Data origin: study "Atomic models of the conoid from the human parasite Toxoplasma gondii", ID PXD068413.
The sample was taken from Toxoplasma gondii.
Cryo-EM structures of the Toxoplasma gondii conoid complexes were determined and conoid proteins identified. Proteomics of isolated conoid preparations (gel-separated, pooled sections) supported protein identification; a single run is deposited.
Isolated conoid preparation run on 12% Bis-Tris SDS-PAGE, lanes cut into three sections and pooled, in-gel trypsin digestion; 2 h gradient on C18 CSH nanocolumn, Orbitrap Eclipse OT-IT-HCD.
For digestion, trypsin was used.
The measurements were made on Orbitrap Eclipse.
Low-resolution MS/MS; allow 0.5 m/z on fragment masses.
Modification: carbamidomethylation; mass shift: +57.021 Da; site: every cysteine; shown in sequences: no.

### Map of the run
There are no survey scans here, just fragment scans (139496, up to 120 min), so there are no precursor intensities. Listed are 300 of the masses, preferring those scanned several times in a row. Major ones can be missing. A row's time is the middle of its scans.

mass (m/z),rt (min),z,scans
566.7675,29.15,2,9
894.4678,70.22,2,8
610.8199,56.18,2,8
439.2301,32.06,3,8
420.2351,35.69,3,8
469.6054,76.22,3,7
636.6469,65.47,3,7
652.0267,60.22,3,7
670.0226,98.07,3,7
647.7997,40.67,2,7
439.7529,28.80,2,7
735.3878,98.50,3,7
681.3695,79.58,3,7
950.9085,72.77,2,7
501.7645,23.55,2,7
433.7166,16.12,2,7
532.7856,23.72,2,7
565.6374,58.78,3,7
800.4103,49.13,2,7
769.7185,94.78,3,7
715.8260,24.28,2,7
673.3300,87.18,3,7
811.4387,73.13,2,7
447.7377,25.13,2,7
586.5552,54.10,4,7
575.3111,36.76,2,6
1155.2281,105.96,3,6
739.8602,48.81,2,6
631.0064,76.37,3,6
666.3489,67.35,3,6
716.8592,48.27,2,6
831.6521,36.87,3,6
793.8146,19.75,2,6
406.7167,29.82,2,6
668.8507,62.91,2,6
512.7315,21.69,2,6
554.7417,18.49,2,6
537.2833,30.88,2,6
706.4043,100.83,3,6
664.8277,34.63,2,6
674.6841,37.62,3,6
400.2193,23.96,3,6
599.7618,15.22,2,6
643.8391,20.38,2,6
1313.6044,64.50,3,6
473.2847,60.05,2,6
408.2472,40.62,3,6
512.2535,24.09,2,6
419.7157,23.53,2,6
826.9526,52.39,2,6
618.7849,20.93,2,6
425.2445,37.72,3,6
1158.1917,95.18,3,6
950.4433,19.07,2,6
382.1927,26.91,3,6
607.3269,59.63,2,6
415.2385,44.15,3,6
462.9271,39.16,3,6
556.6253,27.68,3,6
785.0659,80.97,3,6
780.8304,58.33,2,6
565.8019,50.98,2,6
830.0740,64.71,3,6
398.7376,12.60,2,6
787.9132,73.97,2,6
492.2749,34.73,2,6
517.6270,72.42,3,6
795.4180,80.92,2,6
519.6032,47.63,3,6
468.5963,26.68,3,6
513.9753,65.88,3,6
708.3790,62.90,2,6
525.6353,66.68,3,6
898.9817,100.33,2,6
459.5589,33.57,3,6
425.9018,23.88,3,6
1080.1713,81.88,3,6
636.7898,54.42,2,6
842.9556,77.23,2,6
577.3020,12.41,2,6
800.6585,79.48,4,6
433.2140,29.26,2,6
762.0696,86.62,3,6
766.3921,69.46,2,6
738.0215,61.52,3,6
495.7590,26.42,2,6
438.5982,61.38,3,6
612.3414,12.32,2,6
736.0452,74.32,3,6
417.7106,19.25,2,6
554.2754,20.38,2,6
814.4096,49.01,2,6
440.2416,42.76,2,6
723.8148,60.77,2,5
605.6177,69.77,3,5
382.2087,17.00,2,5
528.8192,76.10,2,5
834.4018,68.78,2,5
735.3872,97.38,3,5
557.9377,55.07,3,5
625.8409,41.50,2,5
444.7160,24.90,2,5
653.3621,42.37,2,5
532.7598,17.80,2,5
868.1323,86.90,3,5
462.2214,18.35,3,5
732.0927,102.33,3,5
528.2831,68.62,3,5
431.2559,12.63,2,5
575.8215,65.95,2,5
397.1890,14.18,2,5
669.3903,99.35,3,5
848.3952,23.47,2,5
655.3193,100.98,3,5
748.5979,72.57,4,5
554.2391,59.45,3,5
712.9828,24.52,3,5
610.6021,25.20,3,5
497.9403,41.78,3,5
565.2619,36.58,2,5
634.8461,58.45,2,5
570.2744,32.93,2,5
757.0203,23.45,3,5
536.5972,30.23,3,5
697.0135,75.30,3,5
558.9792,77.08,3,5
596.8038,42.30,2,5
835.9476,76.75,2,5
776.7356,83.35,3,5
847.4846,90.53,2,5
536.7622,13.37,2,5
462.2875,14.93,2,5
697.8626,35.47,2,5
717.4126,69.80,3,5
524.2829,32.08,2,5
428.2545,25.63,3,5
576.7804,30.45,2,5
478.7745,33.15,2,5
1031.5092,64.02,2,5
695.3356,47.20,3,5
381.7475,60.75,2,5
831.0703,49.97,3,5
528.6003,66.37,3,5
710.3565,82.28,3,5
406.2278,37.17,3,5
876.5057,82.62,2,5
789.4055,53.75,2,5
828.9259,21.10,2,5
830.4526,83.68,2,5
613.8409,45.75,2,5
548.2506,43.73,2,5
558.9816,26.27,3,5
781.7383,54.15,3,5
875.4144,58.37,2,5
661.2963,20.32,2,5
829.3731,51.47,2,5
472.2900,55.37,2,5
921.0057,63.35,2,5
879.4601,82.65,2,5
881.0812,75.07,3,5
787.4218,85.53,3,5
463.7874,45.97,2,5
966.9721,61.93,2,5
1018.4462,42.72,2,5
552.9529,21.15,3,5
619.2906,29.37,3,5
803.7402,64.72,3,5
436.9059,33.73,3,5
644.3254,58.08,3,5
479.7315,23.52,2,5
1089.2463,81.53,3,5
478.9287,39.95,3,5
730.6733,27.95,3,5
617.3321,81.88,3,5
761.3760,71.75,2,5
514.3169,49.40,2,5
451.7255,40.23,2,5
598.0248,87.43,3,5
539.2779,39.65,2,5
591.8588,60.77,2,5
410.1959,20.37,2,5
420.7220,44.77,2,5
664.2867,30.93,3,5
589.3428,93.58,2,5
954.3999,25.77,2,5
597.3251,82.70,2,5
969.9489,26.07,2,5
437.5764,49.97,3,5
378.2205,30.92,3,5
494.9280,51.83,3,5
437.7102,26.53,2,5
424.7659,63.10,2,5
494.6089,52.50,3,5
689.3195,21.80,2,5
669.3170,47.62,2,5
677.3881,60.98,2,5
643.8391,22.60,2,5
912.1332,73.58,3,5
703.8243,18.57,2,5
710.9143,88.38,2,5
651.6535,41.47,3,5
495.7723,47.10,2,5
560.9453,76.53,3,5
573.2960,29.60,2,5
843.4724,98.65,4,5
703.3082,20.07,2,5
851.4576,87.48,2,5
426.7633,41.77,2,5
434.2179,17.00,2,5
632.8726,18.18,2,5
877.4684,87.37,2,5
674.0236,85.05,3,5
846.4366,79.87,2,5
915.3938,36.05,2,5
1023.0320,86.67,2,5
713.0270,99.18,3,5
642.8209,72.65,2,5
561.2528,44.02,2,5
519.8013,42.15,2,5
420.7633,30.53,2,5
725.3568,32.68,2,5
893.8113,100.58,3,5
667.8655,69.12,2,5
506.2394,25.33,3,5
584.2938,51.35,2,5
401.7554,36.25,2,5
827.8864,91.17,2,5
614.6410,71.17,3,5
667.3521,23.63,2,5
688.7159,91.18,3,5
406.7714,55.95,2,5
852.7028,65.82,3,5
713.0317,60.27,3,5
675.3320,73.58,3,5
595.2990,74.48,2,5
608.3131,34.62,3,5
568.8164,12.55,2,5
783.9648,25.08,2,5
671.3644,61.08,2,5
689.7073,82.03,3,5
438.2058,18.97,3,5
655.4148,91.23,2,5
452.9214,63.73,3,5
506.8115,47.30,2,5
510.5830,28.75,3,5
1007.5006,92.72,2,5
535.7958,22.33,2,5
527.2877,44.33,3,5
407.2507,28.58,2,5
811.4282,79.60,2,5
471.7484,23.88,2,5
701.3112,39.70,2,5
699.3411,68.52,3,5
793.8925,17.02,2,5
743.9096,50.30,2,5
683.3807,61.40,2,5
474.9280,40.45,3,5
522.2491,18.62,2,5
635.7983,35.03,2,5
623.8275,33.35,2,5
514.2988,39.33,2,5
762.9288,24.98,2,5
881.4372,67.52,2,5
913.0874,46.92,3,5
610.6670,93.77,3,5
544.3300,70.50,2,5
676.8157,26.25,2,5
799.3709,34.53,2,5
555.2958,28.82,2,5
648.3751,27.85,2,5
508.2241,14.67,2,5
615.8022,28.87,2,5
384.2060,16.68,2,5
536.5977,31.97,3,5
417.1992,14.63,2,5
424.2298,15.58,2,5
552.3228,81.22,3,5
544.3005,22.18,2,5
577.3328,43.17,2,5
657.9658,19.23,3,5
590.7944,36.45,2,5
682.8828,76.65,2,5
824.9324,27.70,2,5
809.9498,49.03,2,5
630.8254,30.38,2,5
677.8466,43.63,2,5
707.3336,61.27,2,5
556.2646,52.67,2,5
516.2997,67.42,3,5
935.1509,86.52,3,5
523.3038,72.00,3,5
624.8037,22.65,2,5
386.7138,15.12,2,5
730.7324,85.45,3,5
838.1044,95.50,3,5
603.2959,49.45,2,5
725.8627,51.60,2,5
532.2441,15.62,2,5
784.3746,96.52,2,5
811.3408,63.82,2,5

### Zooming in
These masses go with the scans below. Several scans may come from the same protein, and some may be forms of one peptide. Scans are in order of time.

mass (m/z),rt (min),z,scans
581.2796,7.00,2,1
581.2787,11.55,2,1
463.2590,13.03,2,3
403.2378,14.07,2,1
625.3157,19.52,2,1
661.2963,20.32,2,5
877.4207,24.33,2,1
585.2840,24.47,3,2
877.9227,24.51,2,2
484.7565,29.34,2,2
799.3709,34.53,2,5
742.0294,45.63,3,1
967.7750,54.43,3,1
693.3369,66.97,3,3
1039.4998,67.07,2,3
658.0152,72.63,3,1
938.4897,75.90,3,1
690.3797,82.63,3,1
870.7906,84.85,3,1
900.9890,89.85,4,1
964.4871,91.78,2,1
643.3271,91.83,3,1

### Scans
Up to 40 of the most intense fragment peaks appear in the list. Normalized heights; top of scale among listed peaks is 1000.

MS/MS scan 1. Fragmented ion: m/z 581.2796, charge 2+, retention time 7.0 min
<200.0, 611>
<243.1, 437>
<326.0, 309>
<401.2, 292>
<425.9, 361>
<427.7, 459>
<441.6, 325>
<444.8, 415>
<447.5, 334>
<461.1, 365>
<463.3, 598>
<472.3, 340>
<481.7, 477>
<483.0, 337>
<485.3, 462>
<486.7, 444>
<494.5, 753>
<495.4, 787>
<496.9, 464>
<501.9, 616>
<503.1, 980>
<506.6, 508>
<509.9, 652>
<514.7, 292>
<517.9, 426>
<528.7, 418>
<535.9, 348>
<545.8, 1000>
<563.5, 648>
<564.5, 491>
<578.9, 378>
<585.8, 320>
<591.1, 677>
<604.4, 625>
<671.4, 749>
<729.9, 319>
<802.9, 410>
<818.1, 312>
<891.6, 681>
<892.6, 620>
Peak identities: 545.8 = y12^2, 503.1 = y5, 891.6 = y9, 604.4 = y6, 200.0 = b3, 481.7 = y10^2, 401.2 = a6
Suggested sequence: AAGASAETPGSSR (fairly high)
Protein: Replication factor C subunit 5, putative (TGME49_273950, A0A125YX48)

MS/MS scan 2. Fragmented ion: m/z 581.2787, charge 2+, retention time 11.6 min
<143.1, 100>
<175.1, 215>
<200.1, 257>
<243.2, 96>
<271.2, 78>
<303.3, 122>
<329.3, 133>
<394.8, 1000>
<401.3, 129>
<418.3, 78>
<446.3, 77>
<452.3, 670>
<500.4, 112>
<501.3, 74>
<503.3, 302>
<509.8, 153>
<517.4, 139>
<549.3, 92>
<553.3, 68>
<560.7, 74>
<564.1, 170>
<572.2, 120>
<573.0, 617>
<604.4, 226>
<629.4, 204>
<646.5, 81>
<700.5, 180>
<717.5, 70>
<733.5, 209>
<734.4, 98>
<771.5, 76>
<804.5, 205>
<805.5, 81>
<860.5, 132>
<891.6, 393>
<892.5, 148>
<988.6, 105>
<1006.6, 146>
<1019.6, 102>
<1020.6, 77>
The same precursor as scan 1, but 5 min later. Recurring here: scan 1's b3, y5, y6 and y9.
Peak identities: 891.6 = y9, 503.3 = y5, 200.1 = b3, 604.4 = y6, 175.1 = y1, 733.5 = y7, 804.5 = y8, 892.5 = y9 isotope, 401.3 = a6, 572.2 = precursor-H2O^2, 1019.6 = y11, 143.1 = b2, 734.4 = y7 isotope, 243.2 = a4, 805.5 = y8 isotope, 271.2 = b4, 1020.6 = y11 isotope, 446.3 = y9^2
Suggested sequence: AAGASAETPGSSR (high)
Protein: Replication factor C subunit 5, putative (TGME49_273950, A0A125YX48)

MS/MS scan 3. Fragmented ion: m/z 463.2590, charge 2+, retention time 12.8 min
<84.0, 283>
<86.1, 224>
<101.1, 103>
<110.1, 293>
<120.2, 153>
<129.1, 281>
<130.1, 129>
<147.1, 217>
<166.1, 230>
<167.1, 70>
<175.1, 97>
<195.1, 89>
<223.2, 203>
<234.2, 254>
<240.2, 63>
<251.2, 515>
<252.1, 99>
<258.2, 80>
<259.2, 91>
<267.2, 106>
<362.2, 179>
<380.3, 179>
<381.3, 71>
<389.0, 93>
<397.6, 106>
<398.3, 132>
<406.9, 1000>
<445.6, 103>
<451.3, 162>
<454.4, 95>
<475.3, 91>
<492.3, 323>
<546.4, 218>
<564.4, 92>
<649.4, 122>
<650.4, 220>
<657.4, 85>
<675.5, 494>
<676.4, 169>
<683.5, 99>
Peak identities: 406.9 = y7^2, 251.2 = b2, 675.5 = y6, 110.1 = imm H, 546.4 = y5, 147.1 = y1, 223.2 = a2, 380.3 = b3, 362.2 = y3 or b3-H2O, 676.4 = y6 isotope, 451.3 = b4, 454.4 = precursor-H2O^2, 564.4 = b5, 475.3 = y4, 657.4 = y6-H2O, 258.2 = y2-NH3
Suggested sequence: LHEALSQK (high)
Protein: Uncharacterized protein (TGRH88_087857, A0A7J6JSZ0)

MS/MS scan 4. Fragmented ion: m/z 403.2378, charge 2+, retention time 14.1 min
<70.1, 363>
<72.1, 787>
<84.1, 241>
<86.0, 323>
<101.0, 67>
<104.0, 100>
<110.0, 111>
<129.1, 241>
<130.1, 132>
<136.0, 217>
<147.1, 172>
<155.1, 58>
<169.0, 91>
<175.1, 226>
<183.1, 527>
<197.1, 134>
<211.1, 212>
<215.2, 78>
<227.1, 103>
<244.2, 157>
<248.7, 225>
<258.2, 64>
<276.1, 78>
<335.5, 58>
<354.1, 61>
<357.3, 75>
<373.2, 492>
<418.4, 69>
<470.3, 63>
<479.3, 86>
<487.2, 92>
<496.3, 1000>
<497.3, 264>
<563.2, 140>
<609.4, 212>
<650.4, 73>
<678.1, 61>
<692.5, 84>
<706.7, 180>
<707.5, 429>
Peak identities: 496.3 = y4, 70.1 = imm P, 86.0 = imm L/I, 497.3 = y4 isotope, 175.1 = y1, 248.7 = y4^2, 609.4 = y5, 706.7 = y6, 197.1 = b2, 110.0 = imm H, 169.0 = a2, 479.3 = y4-NH3
Suggested sequence: VPLPSHR (fairly high)
Protein: Replication factor C subunit 5, putative (TGME49_273950, A0A125YX48)

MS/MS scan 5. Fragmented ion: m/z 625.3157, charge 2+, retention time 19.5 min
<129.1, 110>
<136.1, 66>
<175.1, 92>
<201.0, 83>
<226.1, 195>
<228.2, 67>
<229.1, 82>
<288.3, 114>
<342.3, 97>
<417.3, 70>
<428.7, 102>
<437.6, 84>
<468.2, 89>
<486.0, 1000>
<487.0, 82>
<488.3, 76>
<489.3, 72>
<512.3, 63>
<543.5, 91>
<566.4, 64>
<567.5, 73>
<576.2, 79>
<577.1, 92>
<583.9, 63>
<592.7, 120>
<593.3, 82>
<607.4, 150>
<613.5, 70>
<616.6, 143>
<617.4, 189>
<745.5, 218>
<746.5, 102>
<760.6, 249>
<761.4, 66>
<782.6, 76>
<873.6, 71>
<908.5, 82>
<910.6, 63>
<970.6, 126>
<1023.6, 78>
Peak identities: no ion series assigned
Suggested sequence: unidentified

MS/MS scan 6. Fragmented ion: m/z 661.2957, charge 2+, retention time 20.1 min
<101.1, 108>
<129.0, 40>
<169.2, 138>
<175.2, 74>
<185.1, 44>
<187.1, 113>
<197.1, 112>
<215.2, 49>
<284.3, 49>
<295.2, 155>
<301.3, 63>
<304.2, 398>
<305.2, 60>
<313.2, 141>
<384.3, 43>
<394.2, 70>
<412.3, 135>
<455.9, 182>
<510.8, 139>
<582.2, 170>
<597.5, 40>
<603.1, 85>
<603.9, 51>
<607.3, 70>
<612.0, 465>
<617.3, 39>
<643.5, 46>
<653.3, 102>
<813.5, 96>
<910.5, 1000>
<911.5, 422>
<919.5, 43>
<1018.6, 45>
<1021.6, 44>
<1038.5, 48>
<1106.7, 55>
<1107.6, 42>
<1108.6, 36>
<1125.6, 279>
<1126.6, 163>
Peak identities: 910.5 = y7, 612.0 = y10^2, 911.5 = y7 isotope, 304.2 = y2, 1125.6 = y9, 455.9 = y7^2, 582.2 = y4, 1126.6 = y9 isotope, 510.8 = y8-H2O^2, 169.2 = a2, 412.3 = b4, 197.1 = b2, 653.3 = y5, 813.5 = y6, 175.2 = y1, 394.2 = b4-H2O, 284.3 = b3, 1038.5 = y8, 1018.6 = b9, 1021.6 = y8-NH3, 384.3 = a4
Suggested sequence: VPSQPCAYDER (high)
Protein: Alveolin domain containing intermediate filament IMC8 (ALV10, A0A125YGA3)

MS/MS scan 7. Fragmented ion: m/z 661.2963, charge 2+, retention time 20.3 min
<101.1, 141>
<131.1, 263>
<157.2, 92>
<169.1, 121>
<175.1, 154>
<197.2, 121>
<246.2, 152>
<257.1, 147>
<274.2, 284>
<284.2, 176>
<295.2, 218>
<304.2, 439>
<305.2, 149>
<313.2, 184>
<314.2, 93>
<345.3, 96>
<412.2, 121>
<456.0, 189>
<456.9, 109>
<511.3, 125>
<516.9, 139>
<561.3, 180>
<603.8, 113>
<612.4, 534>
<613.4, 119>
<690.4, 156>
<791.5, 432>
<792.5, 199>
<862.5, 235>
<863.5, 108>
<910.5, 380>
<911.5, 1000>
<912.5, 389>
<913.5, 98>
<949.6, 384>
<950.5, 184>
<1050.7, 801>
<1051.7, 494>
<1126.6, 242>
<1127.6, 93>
The same precursor as scan 6 and at about the same time. Shared peaks include scan 6's b2, b3, b4, y1, y2, y7 and y7^2.
Peak identities: 304.2 = y2, 910.5 = y7, 456.0 = y7^2, 284.2 = b3, 175.1 = y1, 197.2 = b2, 169.1 = a2, 412.2 = b4, 157.2 = y1-H2O
Suggested sequence: VPSQPCAYDER (fairly high)
Protein: Alveolin domain containing intermediate filament IMC8 (ALV10, A0A125YGA3)

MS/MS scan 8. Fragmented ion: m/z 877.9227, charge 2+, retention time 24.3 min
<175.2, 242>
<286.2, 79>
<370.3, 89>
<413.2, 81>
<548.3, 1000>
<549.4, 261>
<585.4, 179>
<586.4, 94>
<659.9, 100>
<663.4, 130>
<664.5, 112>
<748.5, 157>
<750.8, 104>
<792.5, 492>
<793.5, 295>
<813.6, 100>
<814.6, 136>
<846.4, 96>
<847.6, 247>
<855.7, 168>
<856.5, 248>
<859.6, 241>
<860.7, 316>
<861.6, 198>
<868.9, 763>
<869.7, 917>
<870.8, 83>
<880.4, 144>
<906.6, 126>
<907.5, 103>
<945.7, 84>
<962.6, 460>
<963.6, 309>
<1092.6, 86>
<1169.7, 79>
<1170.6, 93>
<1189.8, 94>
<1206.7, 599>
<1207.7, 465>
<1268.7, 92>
Peak identities: 548.3 = y5, 1206.7 = b10, 792.5 = y7, 1207.7 = b10 isotope, 962.6 = b8, 963.6 = b8 isotope, 793.5 = y7 isotope, 549.4 = y5 isotope, 847.6 = b7, 175.2 = y1, 585.4 = b5, 748.5 = b6, 663.4 = y6, 1268.7 = y11, 370.3 = b3-NH3, 286.2 = b2, 1169.7 = y10
Suggested sequence: RETVVYVDEDGSQTR at M+1 (high)
Protein: Alveolin domain containing intermediate filament IMC8 (ALV10, A0A125YGA3)

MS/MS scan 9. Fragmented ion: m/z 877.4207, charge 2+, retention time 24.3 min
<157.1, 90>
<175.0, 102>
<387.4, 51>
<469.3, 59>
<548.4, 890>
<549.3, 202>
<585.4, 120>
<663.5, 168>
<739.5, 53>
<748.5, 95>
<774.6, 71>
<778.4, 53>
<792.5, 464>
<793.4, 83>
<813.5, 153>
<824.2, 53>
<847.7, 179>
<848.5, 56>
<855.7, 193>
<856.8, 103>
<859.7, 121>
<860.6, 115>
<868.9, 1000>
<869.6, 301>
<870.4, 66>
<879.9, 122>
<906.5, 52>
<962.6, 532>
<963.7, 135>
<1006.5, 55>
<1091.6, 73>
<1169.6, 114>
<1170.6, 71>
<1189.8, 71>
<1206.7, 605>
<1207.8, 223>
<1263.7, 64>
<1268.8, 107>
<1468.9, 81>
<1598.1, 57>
Peak identities: 868.9 = precursor-H2O^2, 548.4 = y5, 1206.7 = b10, 962.6 = b8, 792.5 = y7, 1207.8 = b10 isotope, 549.3 = y5 isotope, 847.7 = b7, 663.5 = y6, 963.7 = b8 isotope, 585.4 = b5, 1169.6 = y10, 1268.8 = y11, 175.0 = y1, 748.5 = b6, 157.1 = y1-H2O, 793.4 = y7 isotope, 1468.9 = y13, 1091.6 = b9, 774.6 = y7-H2O, 1189.8 = b10-NH3, 1170.6 = y10 isotope, 1263.7 = b11, 469.3 = b4-NH3, 1598.1 = y14, 1006.5 = y9
Suggested sequence: RETVVYVDEDGSQTR (high)
Protein: Alveolin domain containing intermediate filament IMC8 (ALV10, A0A125YGA3)

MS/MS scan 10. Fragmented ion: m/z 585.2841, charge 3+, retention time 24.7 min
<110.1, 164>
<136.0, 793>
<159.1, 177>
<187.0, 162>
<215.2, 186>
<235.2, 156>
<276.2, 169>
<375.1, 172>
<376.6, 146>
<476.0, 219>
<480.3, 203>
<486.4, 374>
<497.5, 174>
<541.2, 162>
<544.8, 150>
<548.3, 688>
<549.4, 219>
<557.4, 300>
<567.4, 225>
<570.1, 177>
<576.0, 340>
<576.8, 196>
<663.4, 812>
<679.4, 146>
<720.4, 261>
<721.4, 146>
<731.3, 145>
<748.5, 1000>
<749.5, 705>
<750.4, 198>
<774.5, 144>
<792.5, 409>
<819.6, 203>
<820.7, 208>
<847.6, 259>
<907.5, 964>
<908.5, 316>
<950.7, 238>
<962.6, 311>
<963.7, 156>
Same neutral mass as scan 9, in a different charge state and at about the same time. The peaks in common include that scan's b6, b7, b8, y5, y6 and y7.
Peak identities: 748.5 = b6, 907.5 = y8, 663.4 = y6, 136.0 = imm Y, 548.3 = y5, 792.5 = y7, 486.4 = b4, 908.5 = y8 isotope, 962.6 = b8, 557.4 = a5, 847.6 = b7, 567.4 = b5-H2O, 549.4 = y5 isotope, 375.1 = b6^2, 276.2 = y2, 963.7 = b8 isotope, 774.5 = y7-H2O
Suggested sequence: RETVVYVDEDGSQTR (high)
Protein: Alveolin domain containing intermediate filament IMC8 (ALV10, A0A125YGA3)

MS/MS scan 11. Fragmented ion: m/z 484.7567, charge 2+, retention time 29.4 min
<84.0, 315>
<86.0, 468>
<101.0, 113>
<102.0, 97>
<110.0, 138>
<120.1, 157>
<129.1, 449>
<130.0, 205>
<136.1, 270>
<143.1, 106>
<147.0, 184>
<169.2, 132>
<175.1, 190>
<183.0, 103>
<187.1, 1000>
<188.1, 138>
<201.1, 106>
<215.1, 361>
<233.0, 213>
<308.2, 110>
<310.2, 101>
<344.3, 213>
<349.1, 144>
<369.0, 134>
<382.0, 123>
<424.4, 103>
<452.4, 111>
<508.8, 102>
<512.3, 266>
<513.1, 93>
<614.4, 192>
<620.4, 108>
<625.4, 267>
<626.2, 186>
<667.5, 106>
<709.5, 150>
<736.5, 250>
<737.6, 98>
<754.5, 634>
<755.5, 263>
Peak identities: 187.1 = a2, 754.5 = y6, 86.0 = imm L/I, 215.1 = b2, 136.1 = imm Y, 625.4 = y5, 512.3 = y4, 755.5 = y6 isotope, 344.3 = b3, 175.1 = y1, 349.1 = y3, 620.4 = b5
Suggested sequence: TLEIYSSR (fairly high)
Protein: Replication factor C subunit 5, putative (TGME49_273950, A0A125YX48)

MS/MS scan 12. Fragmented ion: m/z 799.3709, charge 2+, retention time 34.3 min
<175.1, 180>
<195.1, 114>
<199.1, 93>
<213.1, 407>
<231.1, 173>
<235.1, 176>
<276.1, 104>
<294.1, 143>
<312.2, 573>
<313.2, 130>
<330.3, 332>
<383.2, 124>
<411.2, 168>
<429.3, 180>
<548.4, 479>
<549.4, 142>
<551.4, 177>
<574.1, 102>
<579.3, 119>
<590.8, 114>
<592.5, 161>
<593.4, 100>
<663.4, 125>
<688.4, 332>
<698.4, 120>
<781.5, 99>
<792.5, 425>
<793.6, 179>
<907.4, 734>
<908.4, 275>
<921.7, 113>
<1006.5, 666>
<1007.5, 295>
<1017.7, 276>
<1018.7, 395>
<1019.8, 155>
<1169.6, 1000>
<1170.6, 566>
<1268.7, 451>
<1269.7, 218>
Relative to scan 9, the neutral mass is about 156.10 Da lighter. Recurring here: that scan's y1, y5, y6, y7, y9, y10 and y11. Moved by the same mass: scan 9's b5 to 429.3 (b4 here), b6 to 592.5 (b5 here).
Peak identities: 1169.6 = y10, 907.4 = y8, 1006.5 = y9, 312.2 = b3-H2O, 1170.6 = y10 isotope, 548.4 = y5, 1268.7 = y11, 792.5 = y7, 213.1 = b2-H2O, 330.3 = b3, 1007.5 = y9 isotope, 908.4 = y8 isotope, 1269.7 = y11 isotope, 175.1 = y1, 429.3 = b4, 793.6 = y7 isotope, 231.1 = b2, 411.2 = b4-H2O, 592.5 = b5, 549.4 = y5 isotope, 663.4 = y6, 276.1 = y2
Suggested sequence: ETVVYVDEDGSQTR (high)
Protein: Alveolin domain containing intermediate filament IMC8 (ALV10, A0A125YGA3)

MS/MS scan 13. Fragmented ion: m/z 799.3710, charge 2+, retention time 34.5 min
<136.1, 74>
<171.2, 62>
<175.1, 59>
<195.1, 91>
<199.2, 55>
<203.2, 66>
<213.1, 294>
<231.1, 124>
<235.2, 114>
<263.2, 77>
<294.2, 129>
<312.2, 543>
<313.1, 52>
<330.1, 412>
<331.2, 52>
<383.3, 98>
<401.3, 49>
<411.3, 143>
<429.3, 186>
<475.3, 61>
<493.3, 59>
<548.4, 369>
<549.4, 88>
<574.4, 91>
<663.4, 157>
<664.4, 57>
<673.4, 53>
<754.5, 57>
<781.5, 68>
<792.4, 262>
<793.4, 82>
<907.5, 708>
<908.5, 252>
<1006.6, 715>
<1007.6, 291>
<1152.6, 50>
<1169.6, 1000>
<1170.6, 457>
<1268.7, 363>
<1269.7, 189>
Same precursor as scan 12 and at about the same time. Recurring here: that scan's y1, y5, y6, y7, y8, y9, y10 and y11.
Peak identities: 1169.6 = y10, 1006.6 = y9, 907.5 = y8, 312.2 = b3-H2O, 1170.6 = y10 isotope, 330.1 = b3, 548.4 = y5, 1268.7 = y11, 213.1 = b2-H2O, 1007.6 = y9 isotope, 792.4 = y7, 908.5 = y8 isotope, 1269.7 = y11 isotope, 429.3 = b4, 663.4 = y6, 411.3 = b4-H2O, 231.1 = b2, 574.4 = b5-H2O, 549.4 = y5 isotope, 793.4 = y7 isotope, 136.1 = imm Y, 203.2 = a2, 175.1 = y1, 664.4 = y6 isotope, 673.4 = b6-H2O, 1152.6 = y10-NH3, 401.3 = a4
Suggested sequence: ETVVYVDEDGSQTR (high)
Protein: Alveolin domain containing intermediate filament IMC8 (ALV10, A0A125YGA3)

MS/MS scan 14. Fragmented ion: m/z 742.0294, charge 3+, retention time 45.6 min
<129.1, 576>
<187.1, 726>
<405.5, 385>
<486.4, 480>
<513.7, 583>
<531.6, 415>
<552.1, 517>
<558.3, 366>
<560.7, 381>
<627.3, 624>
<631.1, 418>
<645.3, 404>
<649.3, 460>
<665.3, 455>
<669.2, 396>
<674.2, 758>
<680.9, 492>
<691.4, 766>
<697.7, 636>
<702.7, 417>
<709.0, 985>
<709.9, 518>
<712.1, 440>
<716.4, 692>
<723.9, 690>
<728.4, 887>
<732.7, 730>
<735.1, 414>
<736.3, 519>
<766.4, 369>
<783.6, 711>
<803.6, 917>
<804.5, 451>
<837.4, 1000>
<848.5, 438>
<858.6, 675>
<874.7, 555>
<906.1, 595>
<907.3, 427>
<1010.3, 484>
Peak identities: 837.4 = b9, 803.6 = y8, 716.4 = y7, 804.5 = y8 isotope, 645.3 = y6 or y14^2, 766.4 = b8, 558.3 = y5
Suggested sequence: SQSSSM(+15.99)AAAPVSASAASASAQALR at M+1 (fairly high)
Protein: Uncharacterized protein (TGME49_253810, S8GT82)

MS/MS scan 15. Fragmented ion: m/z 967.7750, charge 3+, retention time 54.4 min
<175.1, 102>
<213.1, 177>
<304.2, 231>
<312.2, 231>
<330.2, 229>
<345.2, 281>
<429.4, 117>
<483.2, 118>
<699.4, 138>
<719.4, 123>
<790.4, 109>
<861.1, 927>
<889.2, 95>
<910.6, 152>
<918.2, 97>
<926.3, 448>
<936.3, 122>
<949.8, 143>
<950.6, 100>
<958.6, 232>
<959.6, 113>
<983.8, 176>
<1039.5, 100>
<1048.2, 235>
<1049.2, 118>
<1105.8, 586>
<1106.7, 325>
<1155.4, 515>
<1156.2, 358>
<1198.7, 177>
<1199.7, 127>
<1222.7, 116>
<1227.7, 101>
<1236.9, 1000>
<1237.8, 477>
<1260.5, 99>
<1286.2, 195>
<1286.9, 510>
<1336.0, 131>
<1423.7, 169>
Peak identities: 1236.9 = y21^2, 1105.8 = y19^2, 1155.4 = y20^2, 926.3 = y16^2, 1048.2 = y18^2, 312.2 = b3-H2O, 304.2 = y2, 330.2 = b3, 1286.2 = y22^2, 213.1 = b2-H2O, 983.8 = y17^2, 1423.7 = b13, 910.6 = y7, 699.4 = y18^3, 1336.0 = y23^2, 429.4 = b4, 1222.7 = y10, 790.4 = b14^2 or y13^2, 175.1 = y1, 1227.7 = y21-H2O^2
Suggested sequence: ETVVYVDEDGSQTRVPSQPCAYDER at M+1 (medium); or ETVVYVDEDGSQTRVPSQ(+0.98)PCAYDER (very low); or ETVVYVDEDGSQ(+0.98)TRVPSQPCAYDER (very low)
A deamidated peptide is hard to tell from a heavier isotope of the unmodified one.
Protein: Alveolin domain containing intermediate filament IMC8 (ALV10, A0A125YGA3)

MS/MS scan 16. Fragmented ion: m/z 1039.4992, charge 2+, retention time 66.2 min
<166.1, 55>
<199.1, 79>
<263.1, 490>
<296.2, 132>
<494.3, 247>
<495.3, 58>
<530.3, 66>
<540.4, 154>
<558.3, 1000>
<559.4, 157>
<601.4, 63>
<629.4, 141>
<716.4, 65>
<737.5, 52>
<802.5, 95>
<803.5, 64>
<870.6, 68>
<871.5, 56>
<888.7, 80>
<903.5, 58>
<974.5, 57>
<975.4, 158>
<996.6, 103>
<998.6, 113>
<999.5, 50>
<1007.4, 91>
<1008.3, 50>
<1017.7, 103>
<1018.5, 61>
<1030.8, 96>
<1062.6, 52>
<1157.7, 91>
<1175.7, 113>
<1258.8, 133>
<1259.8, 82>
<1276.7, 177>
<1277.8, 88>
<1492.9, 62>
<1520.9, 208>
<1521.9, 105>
Peak identities: 558.3 = y5, 263.1 = y2, 1520.9 = b14, 1276.7 = b12, 975.4 = b9, 559.4 = y5 isotope, 540.4 = y5-H2O, 629.4 = b5, 1258.8 = b12-H2O, 998.6 = y9-H2O, 1175.7 = b11, 1521.9 = b14 isotope, 1030.8 = precursor-H2O^2, 802.5 = y7, 1157.7 = b11-H2O, 1277.8 = b12 isotope, 888.7 = b8, 870.6 = b8-H2O, 530.3 = b4, 716.4 = b6, 803.5 = y7 isotope, 601.4 = a5, 1492.9 = a14, 903.5 = y8, 166.1 = y1, 1062.6 = b10, 999.5 = y9-H2O isotope
Suggested sequence: YQTHVSTASSLTPFPPTPM(+15.99) (high)
Protein: Alveolin domain containing intermediate filament IMC8 (ALV10, A0A125YGA3)

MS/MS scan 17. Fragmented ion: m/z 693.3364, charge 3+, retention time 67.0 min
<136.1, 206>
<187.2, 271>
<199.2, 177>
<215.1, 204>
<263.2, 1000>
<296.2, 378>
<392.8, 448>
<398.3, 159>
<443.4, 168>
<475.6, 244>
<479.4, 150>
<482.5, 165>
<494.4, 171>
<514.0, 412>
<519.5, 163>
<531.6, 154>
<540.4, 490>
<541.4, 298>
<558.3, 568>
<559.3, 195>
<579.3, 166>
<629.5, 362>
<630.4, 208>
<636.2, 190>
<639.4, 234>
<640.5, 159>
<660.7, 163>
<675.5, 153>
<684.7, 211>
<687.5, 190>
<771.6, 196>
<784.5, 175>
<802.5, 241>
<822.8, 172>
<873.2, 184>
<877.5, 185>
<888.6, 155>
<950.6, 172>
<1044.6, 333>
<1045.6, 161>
The same neutral mass as scan 16, in a different charge state. Shared peaks include that scan's b5, b8, y2, y5 and y7.
Peak identities: 263.2 = y2, 558.3 = y5, 629.5 = b5, 1044.6 = b10-H2O, 802.5 = y7, 136.1 = imm Y, 559.3 = y5 isotope, 784.5 = y7-H2O, 579.3 = b11-H2O^2, 1045.6 = b10-H2O isotope, 888.6 = b8, 479.4 = b9-H2O^2
Suggested sequence: YQTHVSTASSLTPFPPTPM(+15.99) (fairly high)
Protein: Alveolin domain containing intermediate filament IMC8 (ALV10, A0A125YGA3)

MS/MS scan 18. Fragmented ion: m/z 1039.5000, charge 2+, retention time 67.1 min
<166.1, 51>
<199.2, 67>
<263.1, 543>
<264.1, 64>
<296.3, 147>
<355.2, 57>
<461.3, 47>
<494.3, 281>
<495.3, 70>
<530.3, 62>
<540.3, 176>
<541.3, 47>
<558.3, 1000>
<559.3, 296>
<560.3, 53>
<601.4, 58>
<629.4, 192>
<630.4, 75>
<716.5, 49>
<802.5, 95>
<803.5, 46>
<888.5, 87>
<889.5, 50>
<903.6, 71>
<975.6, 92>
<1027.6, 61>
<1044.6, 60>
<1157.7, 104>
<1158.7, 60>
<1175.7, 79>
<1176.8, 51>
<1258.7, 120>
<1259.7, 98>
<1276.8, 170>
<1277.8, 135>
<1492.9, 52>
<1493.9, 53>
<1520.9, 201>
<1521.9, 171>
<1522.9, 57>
The same precursor as scan 16. Shared peaks include scan 16's b11, b12, b14, y1, y2, y5, y7 and y8.
Peak identities: 558.3 = y5, 263.1 = y2, 559.3 = y5 isotope, 1520.9 = b14, 629.4 = b5, 540.3 = y5-H2O, 1521.9 = b14 isotope, 1276.8 = b12, 1277.8 = b12 isotope, 1258.7 = b12-H2O, 1157.7 = b11-H2O, 802.5 = y7, 975.6 = b9, 888.5 = b8, 1175.7 = b11, 630.4 = b5 isotope, 903.6 = y8, 530.3 = b4, 1044.6 = b10-H2O, 601.4 = a5, 1492.9 = a14, 166.1 = y1, 1176.8 = b11 isotope, 889.5 = b8 isotope, 716.5 = b6, 461.3 = y4, 803.5 = y7 isotope
Suggested sequence: YQTHVSTASSLTPFPPTPM(+15.99) (high)
Protein: Alveolin domain containing intermediate filament IMC8 (ALV10, A0A125YGA3)

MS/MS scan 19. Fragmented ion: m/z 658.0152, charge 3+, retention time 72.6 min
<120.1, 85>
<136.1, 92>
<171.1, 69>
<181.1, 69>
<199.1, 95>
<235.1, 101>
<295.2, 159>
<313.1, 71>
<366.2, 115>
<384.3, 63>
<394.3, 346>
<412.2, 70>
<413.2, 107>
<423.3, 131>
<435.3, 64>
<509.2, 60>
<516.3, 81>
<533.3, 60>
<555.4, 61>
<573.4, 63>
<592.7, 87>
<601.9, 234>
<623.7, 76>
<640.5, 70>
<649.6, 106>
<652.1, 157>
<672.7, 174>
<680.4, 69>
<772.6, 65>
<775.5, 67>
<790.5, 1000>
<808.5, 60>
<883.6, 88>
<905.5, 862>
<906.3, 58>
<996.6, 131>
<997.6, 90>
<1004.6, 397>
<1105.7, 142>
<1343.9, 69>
Peak identities: 672.7 = y13^2, 652.1 = precursor-H2O^3, 996.6 = y10, 423.3 = b9-H2O^2, 136.1 = imm Y, 997.6 = y10 isotope, 883.6 = y9, 120.1 = imm F, 516.3 = y6 or b6, 412.2 = b5-NH3, 1343.9 = y13, 772.6 = y15^2, 573.4 = y7
Suggested sequence: QAASASLPHLLFYGPTGGGK (fairly high)
Protein: Replication factor C subunit 5, putative (TGME49_273950, A0A125YX48)

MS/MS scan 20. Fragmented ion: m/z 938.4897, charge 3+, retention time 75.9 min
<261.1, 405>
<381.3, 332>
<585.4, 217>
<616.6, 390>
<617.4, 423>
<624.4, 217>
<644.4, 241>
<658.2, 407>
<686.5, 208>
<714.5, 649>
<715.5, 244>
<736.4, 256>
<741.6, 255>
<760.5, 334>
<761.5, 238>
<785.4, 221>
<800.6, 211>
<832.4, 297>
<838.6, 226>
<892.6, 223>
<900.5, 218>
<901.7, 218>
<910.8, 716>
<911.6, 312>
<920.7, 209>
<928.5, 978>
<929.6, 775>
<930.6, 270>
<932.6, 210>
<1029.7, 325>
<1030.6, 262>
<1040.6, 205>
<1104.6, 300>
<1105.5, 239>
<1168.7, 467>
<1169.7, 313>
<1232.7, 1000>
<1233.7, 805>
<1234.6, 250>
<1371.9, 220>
Peak identities: 928.5 = y10, 910.8 = y20^2, 760.5 = y8, 1029.7 = y11, 1104.6 = b24^2, 1030.6 = y11 isotope, 741.6 = y16^2, 1371.9 = y29^2, 901.7 = y20-H2O^2, 624.4 = b6, 932.6 = precursor-H2O^3
Suggested sequence: ALLLNVNAANPPSGNPAGLTPAPGSGEASR (low)
Protein: Tetratricopeptide repeat-containing protein (TGME49_255340, A0A125YQ18), if the peptide is right

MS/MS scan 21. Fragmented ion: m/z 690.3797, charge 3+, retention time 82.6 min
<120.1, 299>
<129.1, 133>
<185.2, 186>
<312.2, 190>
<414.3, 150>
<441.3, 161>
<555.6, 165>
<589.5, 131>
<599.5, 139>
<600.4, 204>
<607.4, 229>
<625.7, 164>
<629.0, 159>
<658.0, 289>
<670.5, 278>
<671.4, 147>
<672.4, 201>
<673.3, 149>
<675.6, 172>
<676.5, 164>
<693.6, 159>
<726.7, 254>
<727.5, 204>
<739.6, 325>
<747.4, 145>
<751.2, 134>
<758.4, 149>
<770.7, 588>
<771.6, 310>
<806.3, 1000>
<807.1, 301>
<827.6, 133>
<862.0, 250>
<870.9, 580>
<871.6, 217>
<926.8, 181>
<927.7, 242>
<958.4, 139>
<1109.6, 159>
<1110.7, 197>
Peak identities: 806.3 = y16^2, 770.7 = y15^2, 870.9 = y17^2, 670.5 = b12^2 or y13^2, 726.7 = y14^2, 312.2 = b3-H2O, 441.3 = b4-H2O, 414.3 = y9^2, 827.6 = y9, 129.1 = y1-H2O
Suggested sequence: ESLEASLQDRLPAALTGGLK (fairly high)
Protein: Uncharacterized protein (TGME49_253810, S8GT82)

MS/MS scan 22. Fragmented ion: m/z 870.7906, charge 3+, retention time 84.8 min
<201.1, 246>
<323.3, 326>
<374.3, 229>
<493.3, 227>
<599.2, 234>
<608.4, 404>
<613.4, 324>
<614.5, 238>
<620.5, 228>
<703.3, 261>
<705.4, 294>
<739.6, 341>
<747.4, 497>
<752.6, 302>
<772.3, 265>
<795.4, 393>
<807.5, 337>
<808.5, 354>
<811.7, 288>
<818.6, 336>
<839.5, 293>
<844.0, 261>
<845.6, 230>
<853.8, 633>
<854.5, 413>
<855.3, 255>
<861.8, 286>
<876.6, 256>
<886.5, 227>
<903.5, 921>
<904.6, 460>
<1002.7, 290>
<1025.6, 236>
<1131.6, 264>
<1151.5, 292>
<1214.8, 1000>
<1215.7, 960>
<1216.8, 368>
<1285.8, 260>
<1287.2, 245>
Peak identities: 1214.8 = y11, 1215.7 = y11 isotope, 903.5 = b8, 853.8 = y16^2, 904.6 = b8 isotope, 795.4 = b15-H2O^2, 818.6 = y7, 613.4 = b11^2, 705.4 = y6, 1002.7 = y9, 772.3 = b7-H2O, 1285.8 = y12, 201.1 = b2, 886.5 = b8-NH3
Suggested sequence: SLCDKEGLPPQVAPDALLQTISEK at M+1 (fairly high)
Protein: Replication factor C subunit 5, putative (TGME49_273950, A0A125YX48)

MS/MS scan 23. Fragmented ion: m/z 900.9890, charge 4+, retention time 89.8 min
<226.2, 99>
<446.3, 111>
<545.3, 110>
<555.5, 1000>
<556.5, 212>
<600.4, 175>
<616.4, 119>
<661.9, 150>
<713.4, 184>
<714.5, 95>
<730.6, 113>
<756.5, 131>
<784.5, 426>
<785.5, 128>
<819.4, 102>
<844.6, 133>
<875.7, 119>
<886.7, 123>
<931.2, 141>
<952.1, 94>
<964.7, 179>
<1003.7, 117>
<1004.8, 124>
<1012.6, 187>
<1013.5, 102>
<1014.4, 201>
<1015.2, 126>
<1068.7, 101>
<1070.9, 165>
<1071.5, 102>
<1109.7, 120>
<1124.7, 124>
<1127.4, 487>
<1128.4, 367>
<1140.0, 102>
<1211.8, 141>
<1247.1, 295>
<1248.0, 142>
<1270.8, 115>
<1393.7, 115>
Peak identities: 555.5 = y11^2, 1127.4 = b21^2, 784.5 = b22^3, 1247.1 = b24^2, 1012.6 = y10, 964.7 = b18^2, 1070.9 = b20^2, 844.6 = y8, 1109.7 = y11, 616.4 = y6, 1003.7 = b10-H2O, 446.3 = y4, 545.3 = y5, 1013.5 = y10 isotope, 1071.5 = y30^3
Suggested sequence: SSSAGELLYLPIKDTNTHVILPAAPPADLAVSPSR (fairly high)
Protein: Tetratricopeptide repeat-containing protein (TGME49_255340, A0A125YQ18)

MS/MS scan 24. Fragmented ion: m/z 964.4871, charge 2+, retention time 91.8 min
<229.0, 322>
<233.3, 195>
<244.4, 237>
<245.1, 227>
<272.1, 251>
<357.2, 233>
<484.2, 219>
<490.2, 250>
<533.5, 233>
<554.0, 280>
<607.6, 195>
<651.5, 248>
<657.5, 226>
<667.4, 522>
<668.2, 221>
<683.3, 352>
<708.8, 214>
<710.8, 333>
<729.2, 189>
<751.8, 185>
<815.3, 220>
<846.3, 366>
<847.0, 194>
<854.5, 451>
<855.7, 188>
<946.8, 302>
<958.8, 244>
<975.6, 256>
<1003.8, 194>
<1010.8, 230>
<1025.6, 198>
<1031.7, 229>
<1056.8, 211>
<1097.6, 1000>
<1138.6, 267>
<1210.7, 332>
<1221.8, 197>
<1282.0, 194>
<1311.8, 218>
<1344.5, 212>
Peak identities: 1097.6 = y11, 854.5 = y8, 1210.7 = y12, 975.6 = b10, 272.1 = a3, 244.4 = y2, 533.5 = y5, 815.3 = y16^2, 1311.8 = y13, 855.7 = y8 isotope
Suggested sequence: DIAESTTLSGVSSFFAAPK (high)
Protein: Replication factor C subunit 5, putative (TGME49_273950, A0A125YX48)

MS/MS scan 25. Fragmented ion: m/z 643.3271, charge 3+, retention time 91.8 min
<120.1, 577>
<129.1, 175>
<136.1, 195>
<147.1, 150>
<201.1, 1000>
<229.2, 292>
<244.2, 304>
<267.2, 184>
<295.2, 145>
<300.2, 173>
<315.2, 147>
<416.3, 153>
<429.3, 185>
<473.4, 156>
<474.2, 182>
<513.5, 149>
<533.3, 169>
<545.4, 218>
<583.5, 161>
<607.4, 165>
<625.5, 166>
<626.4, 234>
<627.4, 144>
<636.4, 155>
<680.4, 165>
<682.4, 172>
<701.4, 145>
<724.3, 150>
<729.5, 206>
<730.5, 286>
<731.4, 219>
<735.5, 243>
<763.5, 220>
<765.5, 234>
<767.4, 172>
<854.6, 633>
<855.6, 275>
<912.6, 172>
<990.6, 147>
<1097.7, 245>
Same neutral mass as scan 24, in a different charge state and at about the same time. Recurring here: scan 24's y2, y5, y8 and y11.
Peak identities: 201.1 = a2, 854.6 = y8, 120.1 = imm F, 244.2 = y2, 229.2 = b2, 855.6 = y8 isotope, 1097.7 = y11, 429.3 = b4, 267.2 = y5^2, 129.1 = y1-H2O, 300.2 = b3, 767.4 = y7, 533.3 = y5, 680.4 = y6, 147.1 = y1, 315.2 = y3
Suggested sequence: DIAESTTLSGVSSFFAAPK (high)
Protein: Replication factor C subunit 5, putative (TGME49_273950, A0A125YX48)

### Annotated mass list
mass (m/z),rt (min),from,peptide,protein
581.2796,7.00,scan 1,AAGASAETPGSSR,"Replication factor C subunit 5, putative (A0A125YX48)"
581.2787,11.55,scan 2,AAGASAETPGSSR,"Replication factor C subunit 5, putative (A0A125YX48)"
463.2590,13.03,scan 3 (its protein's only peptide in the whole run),LHEALSQK,Uncharacterized protein (A0A7J6JSZ0) (rests on one peptide)
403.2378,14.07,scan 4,VPLPSHR,"Replication factor C subunit 5, putative (A0A125YX48)"
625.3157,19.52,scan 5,unassigned,-
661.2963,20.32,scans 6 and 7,VPSQPCAYDER,ALV10
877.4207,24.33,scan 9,RETVVYVDEDGSQTR,ALV10
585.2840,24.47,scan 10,RETVVYVDEDGSQTR,ALV10
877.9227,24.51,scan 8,RETVVYVDEDGSQTR at M+1,ALV10
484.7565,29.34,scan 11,TLEIYSSR,"Replication factor C subunit 5, putative (A0A125YX48)"
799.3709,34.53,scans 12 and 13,ETVVYVDEDGSQTR,ALV10
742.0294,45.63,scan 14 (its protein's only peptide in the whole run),SQSSSM(+15.99)AAAPVSASAASASAQALR at M+1,Uncharacterized protein (S8GT82) (rests on one peptide)
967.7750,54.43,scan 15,ETVVYVDEDGSQTRVPSQPCAYDER at M+1 (uncertain),ALV10
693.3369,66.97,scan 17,YQTHVSTASSLTPFPPTPM(+15.99),ALV10
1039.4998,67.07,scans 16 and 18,YQTHVSTASSLTPFPPTPM(+15.99),ALV10
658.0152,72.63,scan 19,QAASASLPHLLFYGPTGGGK,"Replication factor C subunit 5, putative (A0A125YX48)"
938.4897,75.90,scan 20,ALLLNVNAANPPSGNPAGLTPAPGSGEASR (uncertain),"Tetratricopeptide repeat-containing protein (A0A125YQ18), if the peptide is right"
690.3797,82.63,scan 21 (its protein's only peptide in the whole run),ESLEASLQDRLPAALTGGLK,Uncharacterized protein (S8GT82) (rests on one peptide)
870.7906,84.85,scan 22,SLCDKEGLPPQVAPDALLQTISEK at M+1,"Replication factor C subunit 5, putative (A0A125YX48)"
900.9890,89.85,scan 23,SSSAGELLYLPIKDTNTHVILPAAPPADLAVSPSR,Tetratricopeptide repeat-containing protein (A0A125YQ18)
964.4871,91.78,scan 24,DIAESTTLSGVSSFFAAPK,"Replication factor C subunit 5, putative (A0A125YX48)"
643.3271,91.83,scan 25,DIAESTTLSGVSSFFAAPK,"Replication factor C subunit 5, putative (A0A125YX48)"

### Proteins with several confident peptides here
- Scans 1, 2, 4, 11, 19, 22, 24 and 25: 6 peptides of Replication factor C subunit 5, putative (TGME49_273950, A0A125YX48). These scans cover residues 28-47, 110-128, 157-164, 190-196, 204-227 and 332-344 of its 396 residues.
- Scans 6, 7, 8, 9, 10, 12, 13, 15, 16, 17 and 18: 5 peptides of Alveolin domain containing intermediate filament IMC8 (ALV10, A0A125YGA3). These scans cover residues 158-202 of its 202 residues.
- Scans 14 and 21: 2 peptides of Uncharacterized protein (TGME49_253810, S8GT82). These scans cover residues 74-93 and 772-795 of its 1306 residues.